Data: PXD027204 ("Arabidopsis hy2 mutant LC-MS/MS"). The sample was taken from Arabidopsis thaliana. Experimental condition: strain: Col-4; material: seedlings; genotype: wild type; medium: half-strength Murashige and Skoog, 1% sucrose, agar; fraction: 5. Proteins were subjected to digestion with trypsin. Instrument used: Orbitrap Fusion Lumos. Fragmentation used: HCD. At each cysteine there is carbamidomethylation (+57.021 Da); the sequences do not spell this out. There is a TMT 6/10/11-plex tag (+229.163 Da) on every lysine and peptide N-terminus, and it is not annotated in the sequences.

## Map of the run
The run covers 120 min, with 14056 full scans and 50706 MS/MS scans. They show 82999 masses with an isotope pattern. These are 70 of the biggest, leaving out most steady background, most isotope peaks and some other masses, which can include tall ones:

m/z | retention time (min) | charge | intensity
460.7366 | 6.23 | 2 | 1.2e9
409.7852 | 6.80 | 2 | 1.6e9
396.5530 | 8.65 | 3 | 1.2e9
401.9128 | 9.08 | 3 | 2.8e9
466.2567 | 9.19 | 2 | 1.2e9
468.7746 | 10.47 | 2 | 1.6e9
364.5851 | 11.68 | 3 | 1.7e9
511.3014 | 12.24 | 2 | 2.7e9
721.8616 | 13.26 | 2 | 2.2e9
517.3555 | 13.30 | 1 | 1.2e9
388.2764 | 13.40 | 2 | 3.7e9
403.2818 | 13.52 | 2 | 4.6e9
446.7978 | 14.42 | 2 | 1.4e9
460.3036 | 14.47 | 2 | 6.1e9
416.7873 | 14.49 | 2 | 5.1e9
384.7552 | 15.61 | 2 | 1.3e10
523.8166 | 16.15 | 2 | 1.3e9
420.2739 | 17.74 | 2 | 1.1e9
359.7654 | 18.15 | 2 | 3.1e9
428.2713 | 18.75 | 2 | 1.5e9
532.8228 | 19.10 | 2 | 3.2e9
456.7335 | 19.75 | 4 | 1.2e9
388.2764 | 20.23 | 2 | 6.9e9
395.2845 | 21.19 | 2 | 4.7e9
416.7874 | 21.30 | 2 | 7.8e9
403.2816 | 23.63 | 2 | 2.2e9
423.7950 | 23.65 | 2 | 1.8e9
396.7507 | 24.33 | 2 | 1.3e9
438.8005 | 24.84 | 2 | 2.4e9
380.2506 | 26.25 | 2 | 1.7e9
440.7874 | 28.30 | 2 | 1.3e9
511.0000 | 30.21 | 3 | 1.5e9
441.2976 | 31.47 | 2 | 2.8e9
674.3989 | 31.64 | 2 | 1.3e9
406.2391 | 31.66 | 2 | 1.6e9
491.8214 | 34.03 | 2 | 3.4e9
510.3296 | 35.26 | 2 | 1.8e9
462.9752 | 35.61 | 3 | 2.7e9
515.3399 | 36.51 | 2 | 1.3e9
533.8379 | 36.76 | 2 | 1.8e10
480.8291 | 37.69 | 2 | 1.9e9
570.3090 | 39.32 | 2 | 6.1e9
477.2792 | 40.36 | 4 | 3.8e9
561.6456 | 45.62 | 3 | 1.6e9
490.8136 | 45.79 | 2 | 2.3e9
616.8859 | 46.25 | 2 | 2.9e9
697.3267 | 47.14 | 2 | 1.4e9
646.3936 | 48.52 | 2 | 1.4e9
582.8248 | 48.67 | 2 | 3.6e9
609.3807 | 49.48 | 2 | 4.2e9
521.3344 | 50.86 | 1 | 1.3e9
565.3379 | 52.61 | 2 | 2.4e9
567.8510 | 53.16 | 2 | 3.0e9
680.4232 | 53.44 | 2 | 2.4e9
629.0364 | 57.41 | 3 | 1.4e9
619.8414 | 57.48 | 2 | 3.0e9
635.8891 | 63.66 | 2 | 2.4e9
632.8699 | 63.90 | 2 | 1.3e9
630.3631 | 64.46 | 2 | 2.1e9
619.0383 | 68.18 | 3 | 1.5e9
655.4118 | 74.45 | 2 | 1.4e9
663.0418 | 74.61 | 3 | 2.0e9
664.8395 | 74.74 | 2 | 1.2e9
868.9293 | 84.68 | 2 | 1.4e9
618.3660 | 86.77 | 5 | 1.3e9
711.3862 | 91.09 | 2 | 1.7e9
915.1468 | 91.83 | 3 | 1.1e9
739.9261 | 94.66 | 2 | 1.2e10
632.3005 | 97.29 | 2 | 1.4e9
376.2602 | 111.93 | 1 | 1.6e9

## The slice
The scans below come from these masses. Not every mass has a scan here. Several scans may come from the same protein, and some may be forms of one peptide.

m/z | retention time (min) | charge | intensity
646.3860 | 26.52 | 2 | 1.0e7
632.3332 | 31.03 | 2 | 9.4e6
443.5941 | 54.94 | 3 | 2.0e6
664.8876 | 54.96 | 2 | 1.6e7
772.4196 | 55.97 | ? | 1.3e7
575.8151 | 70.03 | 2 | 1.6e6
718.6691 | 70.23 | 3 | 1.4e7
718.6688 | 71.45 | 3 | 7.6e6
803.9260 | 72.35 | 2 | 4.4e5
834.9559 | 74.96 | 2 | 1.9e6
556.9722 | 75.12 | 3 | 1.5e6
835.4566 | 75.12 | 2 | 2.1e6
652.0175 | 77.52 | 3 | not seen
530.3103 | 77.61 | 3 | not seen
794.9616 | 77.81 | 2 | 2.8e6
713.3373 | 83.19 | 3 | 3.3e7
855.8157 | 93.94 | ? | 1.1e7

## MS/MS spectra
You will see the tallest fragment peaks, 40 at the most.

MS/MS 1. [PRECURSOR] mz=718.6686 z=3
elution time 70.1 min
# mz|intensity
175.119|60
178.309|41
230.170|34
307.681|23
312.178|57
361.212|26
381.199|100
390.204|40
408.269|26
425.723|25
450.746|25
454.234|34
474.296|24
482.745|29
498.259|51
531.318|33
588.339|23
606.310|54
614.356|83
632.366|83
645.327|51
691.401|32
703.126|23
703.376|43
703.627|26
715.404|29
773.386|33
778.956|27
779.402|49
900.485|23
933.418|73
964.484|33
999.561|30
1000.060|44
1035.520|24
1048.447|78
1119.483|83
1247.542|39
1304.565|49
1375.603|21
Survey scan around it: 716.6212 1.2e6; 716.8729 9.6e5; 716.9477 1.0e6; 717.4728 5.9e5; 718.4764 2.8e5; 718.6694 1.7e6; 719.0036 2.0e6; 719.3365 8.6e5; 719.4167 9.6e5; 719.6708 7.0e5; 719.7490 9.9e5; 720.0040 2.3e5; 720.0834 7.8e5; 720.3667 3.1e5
Match: MLGTM(ox)AGGAADCQFWHR
Confidence: 99%
From: Proteasome subunit beta type-5-B (PBE2, Q9LIP2) (or a close relative)
Assignments: 175.119 -> y1, 312.178 -> y2, 498.259 -> y3, 645.327 -> y4, 773.386 -> y5, 933.418 -> y6, 1048.447 -> y7, 1119.483 -> y8, 1247.542 -> y10, 1304.565 -> y11, 1375.603 -> y12, 361.212 -> b1, 474.296 -> b2, 531.318 -> b3, 632.366 -> b4, 779.402 -> b5, 964.484 -> b8, 1035.520 -> b9, 614.356 -> b4-H2O, 715.404 -> b5-CH4SO, 900.485 -> b8-CH4SO, 230.170 -> whole tag

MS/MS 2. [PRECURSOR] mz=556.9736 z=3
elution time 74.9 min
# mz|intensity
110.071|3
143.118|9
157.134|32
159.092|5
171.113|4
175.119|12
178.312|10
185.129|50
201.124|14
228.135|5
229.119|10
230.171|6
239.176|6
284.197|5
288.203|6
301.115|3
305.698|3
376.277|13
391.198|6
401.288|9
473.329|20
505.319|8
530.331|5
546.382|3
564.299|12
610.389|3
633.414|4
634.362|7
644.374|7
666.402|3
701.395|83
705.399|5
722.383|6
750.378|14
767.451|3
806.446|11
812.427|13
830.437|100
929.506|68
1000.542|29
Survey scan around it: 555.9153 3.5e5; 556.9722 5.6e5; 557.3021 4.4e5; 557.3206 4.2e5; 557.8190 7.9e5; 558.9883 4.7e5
Match: GYNWITAEEK
Confidence: 90%
From: Ankyrin repeat family protein (At1g04780, Q8GXW8)
Assignments: 376.277 -> y1, 505.319 -> y2, 634.362 -> y3, 705.399 -> y4, 806.446 -> y5, 564.299 -> b3, 750.378 -> b4, 722.383 -> a4, 159.092 -> W immonium, 230.171 -> whole tag

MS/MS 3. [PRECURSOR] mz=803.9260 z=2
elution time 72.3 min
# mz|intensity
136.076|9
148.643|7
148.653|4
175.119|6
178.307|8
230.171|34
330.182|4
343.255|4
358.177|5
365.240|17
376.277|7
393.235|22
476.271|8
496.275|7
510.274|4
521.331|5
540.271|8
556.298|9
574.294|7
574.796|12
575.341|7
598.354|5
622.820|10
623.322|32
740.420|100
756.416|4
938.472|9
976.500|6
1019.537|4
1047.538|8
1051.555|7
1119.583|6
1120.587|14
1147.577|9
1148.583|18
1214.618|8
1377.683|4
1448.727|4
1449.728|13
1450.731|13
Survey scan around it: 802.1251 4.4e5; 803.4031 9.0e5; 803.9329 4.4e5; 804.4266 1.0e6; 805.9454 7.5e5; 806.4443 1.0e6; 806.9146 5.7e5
Match: YYISYGALSANR
Confidence: 99%
From: Protein RALF-like 34 (RALFL34, Q9FHA6)
Assignments: 175.119 -> y1, 938.472 -> y9, 1051.555 -> y10, 1214.618 -> y11, 393.235 -> b1, 556.298 -> b2, 756.416 -> b4, 976.500 -> b6, 1047.538 -> b7, 365.240 -> a1, 1019.537 -> a7, 136.076 -> Y immonium, 230.171 -> whole tag

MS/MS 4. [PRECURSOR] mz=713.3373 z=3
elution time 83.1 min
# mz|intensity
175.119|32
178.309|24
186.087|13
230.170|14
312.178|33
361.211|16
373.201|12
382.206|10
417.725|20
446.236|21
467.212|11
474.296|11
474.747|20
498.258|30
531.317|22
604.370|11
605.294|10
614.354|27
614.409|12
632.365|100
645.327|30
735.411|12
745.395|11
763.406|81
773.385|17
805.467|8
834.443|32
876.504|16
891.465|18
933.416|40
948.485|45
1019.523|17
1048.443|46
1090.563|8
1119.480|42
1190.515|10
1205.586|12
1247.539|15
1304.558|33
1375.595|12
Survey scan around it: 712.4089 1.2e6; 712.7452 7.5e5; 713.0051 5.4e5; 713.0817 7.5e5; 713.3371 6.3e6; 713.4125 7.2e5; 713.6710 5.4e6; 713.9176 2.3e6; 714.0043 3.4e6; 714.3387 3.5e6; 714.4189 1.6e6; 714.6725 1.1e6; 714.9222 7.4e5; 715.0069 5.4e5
Against scan 1, this peptide measures about 15.99 Da lighter. The peaks in common include scan 1's y4, y5, y6, y7, y8, y10, y11 and y12. Shifted by that mass: scan 1's b5 to 763.406, b8 to 948.485, b9 to 1019.523.
Match: MLGTMAGGAADCQFWHR
Confidence: 99%
From: Proteasome subunit beta type-5-B (PBE2, Q9LIP2) (or a close relative)
Assignments: 175.119 -> y1, 312.178 -> y2, 498.258 -> y3, 645.327 -> y4, 773.385 -> y5, 933.416 -> y6, 467.212 -> y6 2+, 1048.443 -> y7, 1119.480 -> y8, 1190.515 -> y9, 1247.539 -> y10, 1304.558 -> y11, 1375.595 -> y12, 361.211 -> b1, 474.296 -> b2, 531.317 -> b3, 632.365 -> b4, 763.406 -> b5, 834.443 -> b6, 891.465 -> b7, 948.485 -> b8, 1019.523 -> b9, 1090.563 -> b10, 1205.586 -> b11, 614.354 -> b4-H2O, 745.395 -> b5-H2O, 604.370 -> a4, 735.411 -> a5, 186.087 -> int(AGG), 230.170 -> whole tag

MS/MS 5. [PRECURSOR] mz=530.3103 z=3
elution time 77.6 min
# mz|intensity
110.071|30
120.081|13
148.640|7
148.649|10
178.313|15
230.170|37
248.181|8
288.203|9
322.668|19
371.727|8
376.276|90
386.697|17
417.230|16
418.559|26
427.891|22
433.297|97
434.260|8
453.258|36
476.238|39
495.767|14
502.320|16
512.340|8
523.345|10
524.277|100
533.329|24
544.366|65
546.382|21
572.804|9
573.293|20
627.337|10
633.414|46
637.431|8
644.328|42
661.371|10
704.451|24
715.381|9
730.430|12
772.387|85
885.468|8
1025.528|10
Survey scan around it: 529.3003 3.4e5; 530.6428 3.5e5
Match: MDPAQLASLGK
Confidence: 99%
From: Uncharacterized protein T2E22.20 (T2E22.20, Q9C7A7)
Assignments: 376.276 -> y1, 433.297 -> y2, 546.382 -> y3, 633.414 -> y4, 704.451 -> y5, 476.238 -> b2, 573.293 -> b3, 644.328 -> b4, 772.387 -> b5, 885.468 -> b6, 1025.528 -> b8-H2O, 230.170 -> whole tag

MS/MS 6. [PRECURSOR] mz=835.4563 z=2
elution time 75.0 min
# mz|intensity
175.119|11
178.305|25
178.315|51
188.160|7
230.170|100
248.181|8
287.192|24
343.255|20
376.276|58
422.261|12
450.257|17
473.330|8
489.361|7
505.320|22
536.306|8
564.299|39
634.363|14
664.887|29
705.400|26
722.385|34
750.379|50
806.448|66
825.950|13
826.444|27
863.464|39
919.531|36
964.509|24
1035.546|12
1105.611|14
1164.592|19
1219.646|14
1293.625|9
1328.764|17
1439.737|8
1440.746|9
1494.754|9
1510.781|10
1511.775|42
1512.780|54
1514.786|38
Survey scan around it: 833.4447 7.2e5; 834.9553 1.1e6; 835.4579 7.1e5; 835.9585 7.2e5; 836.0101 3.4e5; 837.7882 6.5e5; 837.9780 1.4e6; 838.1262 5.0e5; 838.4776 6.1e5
Match: GYNWITAEEK via the M+1 peak
Confidence: 99%
From: Ankyrin repeat family protein (At1g04780, Q8GXW8)
Assignments: 376.276 -> y1, 505.320 -> y2, 634.363 -> y3, 705.400 -> y4, 806.448 -> y5, 919.531 -> y6, 1105.611 -> y7, 1219.646 -> y8, 287.192 -> b1, 450.257 -> b2, 564.299 -> b3, 750.379 -> b4, 863.464 -> b5, 964.509 -> b6, 1035.546 -> b7, 1164.592 -> b8, 1293.625 -> b9, 422.261 -> a2, 536.306 -> a3, 722.385 -> a4, 825.950 -> precursor-H2O 2+, 826.444 -> precursor-NH3 2+, 230.170 -> whole tag

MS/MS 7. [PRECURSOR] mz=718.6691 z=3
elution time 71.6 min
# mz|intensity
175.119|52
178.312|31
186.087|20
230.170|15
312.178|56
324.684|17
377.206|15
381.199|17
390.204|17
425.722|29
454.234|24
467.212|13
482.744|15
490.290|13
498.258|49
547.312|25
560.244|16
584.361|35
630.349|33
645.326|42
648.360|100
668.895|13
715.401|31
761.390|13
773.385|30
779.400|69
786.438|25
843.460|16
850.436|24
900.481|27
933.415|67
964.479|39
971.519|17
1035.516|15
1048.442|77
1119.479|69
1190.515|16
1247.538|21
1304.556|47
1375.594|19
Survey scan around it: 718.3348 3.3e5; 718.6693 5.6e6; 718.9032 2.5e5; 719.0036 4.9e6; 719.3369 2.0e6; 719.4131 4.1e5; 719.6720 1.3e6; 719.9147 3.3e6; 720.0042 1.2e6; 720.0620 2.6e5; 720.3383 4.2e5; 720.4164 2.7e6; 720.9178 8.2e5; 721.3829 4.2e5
The same precursor as scan 1, but 2 min later. A modification may sit on another residue here, which would move the fragments between the two sites. The peaks in common include scan 1's y4, y5, y6, y7, y8, y10, y11 and y12.
Match: M(ox)LGTMAGGAADCQFWHR
Confidence: 99%
From: Proteasome subunit beta type-5-B (PBE2, Q9LIP2) (or a close relative)
Assignments: 175.119 -> y1, 312.178 -> y2, 498.258 -> y3, 645.326 -> y4, 773.385 -> y5, 933.415 -> y6, 467.212 -> y6 2+, 1048.442 -> y7, 1119.479 -> y8, 560.244 -> y8 2+, 1190.515 -> y9, 1247.538 -> y10, 1304.556 -> y11, 1375.594 -> y12, 377.206 -> b1, 490.290 -> b2, 547.312 -> b3, 648.360 -> b4, 779.400 -> b5, 850.436 -> b6, 964.479 -> b8, 1035.516 -> b9, 584.361 -> b4-CH4SO, 630.349 -> b4-H2O, 715.401 -> b5-CH4SO, 761.390 -> b5-H2O, 786.438 -> b6-CH4SO, 843.460 -> b7-CH4SO, 900.481 -> b8-CH4SO, 971.519 -> b9-CH4SO, 186.087 -> int(AGG), 230.170 -> whole tag

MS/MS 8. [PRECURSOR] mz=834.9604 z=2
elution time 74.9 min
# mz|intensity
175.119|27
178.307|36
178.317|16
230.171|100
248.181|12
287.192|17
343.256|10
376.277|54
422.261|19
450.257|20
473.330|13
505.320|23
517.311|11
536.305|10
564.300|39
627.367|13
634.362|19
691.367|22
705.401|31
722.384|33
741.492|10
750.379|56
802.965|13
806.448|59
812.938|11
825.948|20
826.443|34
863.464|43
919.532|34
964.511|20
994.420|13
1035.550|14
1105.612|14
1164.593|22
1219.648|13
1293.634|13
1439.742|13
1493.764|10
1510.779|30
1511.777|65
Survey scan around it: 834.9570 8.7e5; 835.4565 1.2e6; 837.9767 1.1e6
Same neutral mass as scan 2, at another charge and at about the same time. Recurring here: that scan's b3, b4, y1, y2, y3, y4 and y5.
Match: GYNWITAEEK
Confidence: 90%
From: Ankyrin repeat family protein (At1g04780, Q8GXW8)
Assignments: 376.277 -> y1, 505.320 -> y2, 634.362 -> y3, 705.401 -> y4, 806.448 -> y5, 919.532 -> y6, 1105.612 -> y7, 1219.648 -> y8, 287.192 -> b1, 450.257 -> b2, 564.300 -> b3, 750.379 -> b4, 863.464 -> b5, 964.511 -> b6, 1035.550 -> b7, 1164.593 -> b8, 1293.634 -> b9, 422.261 -> a2, 536.305 -> a3, 722.384 -> a4, 825.948 -> precursor-H2O 2+, 826.443 -> precursor-NH3 2+, 230.171 -> whole tag

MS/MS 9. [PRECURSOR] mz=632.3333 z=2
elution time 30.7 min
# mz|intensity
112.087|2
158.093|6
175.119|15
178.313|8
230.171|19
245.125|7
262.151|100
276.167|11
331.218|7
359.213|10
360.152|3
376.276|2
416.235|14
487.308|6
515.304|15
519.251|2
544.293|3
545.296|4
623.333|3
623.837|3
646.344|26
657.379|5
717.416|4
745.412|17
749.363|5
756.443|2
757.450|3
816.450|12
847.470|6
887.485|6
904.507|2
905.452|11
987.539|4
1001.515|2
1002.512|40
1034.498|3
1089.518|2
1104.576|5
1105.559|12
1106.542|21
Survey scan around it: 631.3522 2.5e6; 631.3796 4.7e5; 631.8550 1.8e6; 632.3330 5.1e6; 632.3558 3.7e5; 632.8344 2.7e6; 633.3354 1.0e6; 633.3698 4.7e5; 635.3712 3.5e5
Match: EGVMVAADSR
Confidence: 99%
From: Proteasome subunit beta type-5-B (PBE2, Q9LIP2)
Assignments: 175.119 -> y1, 262.151 -> y2, 519.251 -> y5, 749.363 -> y7, 905.452 -> y9, 359.213 -> b1, 416.235 -> b2, 515.304 -> b3, 646.344 -> b4, 745.412 -> b5, 816.450 -> b6, 887.485 -> b7, 1002.512 -> b8, 158.093 -> y1-NH3, 245.125 -> y2-NH3, 360.152 -> y3-NH3, 331.218 -> a1, 487.308 -> a3, 717.416 -> a5, 623.333 -> precursor-H2O 2+, 112.087 -> R-NH3 immonium, 230.171 -> whole tag, 623.837 -> precursor-H2O 2+ isotope

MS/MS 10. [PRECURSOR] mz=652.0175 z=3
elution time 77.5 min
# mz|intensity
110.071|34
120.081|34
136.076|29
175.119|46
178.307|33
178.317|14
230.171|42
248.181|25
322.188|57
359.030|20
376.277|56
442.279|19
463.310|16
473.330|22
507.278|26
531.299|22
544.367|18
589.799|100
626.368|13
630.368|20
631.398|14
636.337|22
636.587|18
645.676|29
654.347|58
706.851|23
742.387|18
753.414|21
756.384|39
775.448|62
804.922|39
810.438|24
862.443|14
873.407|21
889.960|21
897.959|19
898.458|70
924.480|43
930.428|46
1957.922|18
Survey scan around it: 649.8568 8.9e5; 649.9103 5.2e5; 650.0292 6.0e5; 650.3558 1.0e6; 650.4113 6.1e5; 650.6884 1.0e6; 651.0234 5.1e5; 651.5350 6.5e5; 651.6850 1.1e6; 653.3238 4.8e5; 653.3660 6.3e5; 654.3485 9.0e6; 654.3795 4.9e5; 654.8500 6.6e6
Match: unknown

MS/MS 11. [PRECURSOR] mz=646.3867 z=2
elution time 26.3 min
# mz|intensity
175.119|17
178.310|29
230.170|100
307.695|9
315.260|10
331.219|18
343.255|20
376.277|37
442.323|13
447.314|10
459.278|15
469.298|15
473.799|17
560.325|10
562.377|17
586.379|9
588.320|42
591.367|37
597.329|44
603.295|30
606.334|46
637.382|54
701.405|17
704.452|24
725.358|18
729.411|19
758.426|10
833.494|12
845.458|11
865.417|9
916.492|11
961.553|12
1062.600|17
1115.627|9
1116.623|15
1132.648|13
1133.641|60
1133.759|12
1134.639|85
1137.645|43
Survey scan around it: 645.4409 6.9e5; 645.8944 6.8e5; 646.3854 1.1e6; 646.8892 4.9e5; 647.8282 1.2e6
Match: TQEIGSAK
Confidence: 99%
From: Uncharacterized protein T2E22.20 (T2E22.20, Q9C7A7)
Assignments: 376.277 -> y1, 447.314 -> y2, 591.367 -> y4, 704.452 -> y5, 833.494 -> y6, 961.553 -> y7, 331.219 -> b1, 459.278 -> b2, 588.320 -> b3, 701.405 -> b4, 758.426 -> b5, 845.458 -> b6, 916.492 -> b7, 560.325 -> a3, 637.382 -> precursor-H2O 2+, 230.170 -> whole tag

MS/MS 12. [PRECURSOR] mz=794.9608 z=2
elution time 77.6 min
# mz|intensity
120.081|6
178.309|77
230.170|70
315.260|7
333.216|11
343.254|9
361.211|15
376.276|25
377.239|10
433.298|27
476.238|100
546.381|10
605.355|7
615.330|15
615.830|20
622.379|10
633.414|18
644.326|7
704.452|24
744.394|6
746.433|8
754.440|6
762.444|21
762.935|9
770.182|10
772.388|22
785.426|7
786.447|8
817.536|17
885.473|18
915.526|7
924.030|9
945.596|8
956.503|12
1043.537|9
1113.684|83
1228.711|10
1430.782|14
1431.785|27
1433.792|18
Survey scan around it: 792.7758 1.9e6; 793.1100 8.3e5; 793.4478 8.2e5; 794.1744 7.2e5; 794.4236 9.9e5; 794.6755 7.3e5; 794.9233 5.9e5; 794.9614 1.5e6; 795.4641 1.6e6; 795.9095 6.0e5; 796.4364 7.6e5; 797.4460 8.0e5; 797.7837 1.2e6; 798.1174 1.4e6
Same neutral mass as scan 5, in a different charge state and at about the same time. Shared peaks include scan 5's b4, b5, b6, y1, y2, y3, y4 and y5.
Match: MDPAQLASLGK
Confidence: 99%
From: Uncharacterized protein T2E22.20 (T2E22.20, Q9C7A7)
Assignments: 376.276 -> y1, 433.298 -> y2, 546.381 -> y3, 633.414 -> y4, 704.452 -> y5, 817.536 -> y6, 945.596 -> y7, 1113.684 -> y9, 1228.711 -> y10, 361.211 -> b1, 476.238 -> b2, 644.326 -> b4, 772.388 -> b5, 885.473 -> b6, 956.503 -> b7, 1043.537 -> b8, 333.216 -> a1, 744.394 -> a5, 786.447 -> precursor-NH3 2+, 230.170 -> whole tag

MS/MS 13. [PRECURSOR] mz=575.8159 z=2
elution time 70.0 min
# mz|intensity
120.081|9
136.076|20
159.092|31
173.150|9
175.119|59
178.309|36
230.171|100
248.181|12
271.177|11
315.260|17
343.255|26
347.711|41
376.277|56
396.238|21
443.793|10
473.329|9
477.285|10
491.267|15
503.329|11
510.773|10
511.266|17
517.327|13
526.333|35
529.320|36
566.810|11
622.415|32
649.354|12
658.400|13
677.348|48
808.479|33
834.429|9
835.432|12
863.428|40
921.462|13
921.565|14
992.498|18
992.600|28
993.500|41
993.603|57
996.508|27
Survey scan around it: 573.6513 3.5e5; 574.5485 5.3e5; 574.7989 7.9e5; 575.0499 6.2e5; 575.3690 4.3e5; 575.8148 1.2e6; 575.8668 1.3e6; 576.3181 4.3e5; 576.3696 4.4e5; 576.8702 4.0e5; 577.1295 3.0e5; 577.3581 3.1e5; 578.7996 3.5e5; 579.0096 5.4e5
Match: SSSWWIR
Confidence: 85%
From: Probable pectin methylesterase CGR3 (CGR3, Q0WPN7)
Assignments: 175.119 -> y1, 834.429 -> y6, 491.267 -> b3, 677.348 -> b4, 863.428 -> b5, 271.177 -> y2-NH3, 649.354 -> a4, 835.432 -> a5, 566.810 -> precursor-H2O 2+, 159.092 -> W immonium, 230.171 -> whole tag

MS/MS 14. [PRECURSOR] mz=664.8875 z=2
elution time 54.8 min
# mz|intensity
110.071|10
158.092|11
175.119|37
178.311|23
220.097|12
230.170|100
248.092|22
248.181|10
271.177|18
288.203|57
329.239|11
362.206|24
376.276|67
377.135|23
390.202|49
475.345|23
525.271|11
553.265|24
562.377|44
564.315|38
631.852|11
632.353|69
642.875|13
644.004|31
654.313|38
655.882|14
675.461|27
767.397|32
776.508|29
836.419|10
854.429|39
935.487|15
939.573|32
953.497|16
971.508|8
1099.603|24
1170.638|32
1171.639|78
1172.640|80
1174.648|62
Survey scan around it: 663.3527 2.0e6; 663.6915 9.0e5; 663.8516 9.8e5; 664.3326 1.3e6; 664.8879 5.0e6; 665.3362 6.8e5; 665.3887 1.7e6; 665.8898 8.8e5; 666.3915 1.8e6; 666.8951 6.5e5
Match: CYTLSVK
Confidence: 99%
From: Protein RAE1 (RAE1, Q38942)
Assignments: 376.276 -> y1, 475.345 -> y2, 562.377 -> y3, 675.461 -> y4, 776.508 -> y5, 939.573 -> y6, 390.202 -> b1, 553.265 -> b2, 654.313 -> b3, 767.397 -> b4, 854.429 -> b5, 953.497 -> b6, 836.419 -> b5-H2O, 935.487 -> b6-H2O, 362.206 -> a1, 525.271 -> a2, 655.882 -> precursor-H2O 2+, 230.170 -> whole tag

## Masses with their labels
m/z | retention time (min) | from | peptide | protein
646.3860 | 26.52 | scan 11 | TQEIGSAK | T2E22.20
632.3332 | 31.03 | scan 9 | EGVMVAADSR | PBE2
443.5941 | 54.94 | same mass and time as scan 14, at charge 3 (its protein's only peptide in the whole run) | CYTLSVK | RAE1 (rests on one peptide)
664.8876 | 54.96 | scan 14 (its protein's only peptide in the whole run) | CYTLSVK | RAE1 (rests on one peptide)
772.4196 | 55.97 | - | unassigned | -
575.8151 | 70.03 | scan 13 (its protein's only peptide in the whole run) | SSSWWIR | CGR3 (rests on one peptide)
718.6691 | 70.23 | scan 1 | MLGTM(ox)AGGAADCQFWHR | PBE2 (or a close relative)
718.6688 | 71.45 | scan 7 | M(ox)LGTMAGGAADCQFWHR | PBE2 (or a close relative)
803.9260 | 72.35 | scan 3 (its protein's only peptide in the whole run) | YYISYGALSANR | RALFL34 (rests on one peptide)
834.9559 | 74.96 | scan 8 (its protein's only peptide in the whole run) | GYNWITAEEK | Ankyrin repeat family protein (Q8GXW8) (rests on one peptide)
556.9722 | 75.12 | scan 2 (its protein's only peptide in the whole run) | GYNWITAEEK | Ankyrin repeat family protein (Q8GXW8) (rests on one peptide)
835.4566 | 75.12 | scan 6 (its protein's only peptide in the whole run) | GYNWITAEEK via the M+1 peak | Ankyrin repeat family protein (Q8GXW8) (rests on one peptide)
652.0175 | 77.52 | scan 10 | unassigned | -
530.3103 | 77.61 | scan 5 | MDPAQLASLGK | T2E22.20
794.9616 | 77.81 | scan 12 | MDPAQLASLGK | T2E22.20
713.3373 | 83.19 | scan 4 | MLGTMAGGAADCQFWHR | PBE2 (or a close relative)
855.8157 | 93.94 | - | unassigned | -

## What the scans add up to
- Scans 1, 4, 7 and 9: 2 peptides of Proteasome subunit beta type-5-B (PBE2, Q9LIP2). These scans cover residues 67-76 and 98-114 of its 273 residues. 1 of the peptides could also come from a close relative.
- Scans 5, 11 and 12: 2 peptides of Uncharacterized protein T2E22.20 (T2E22.20, Q9C7A7). These scans cover residues 135-142 and 274-284 of its 297 residues.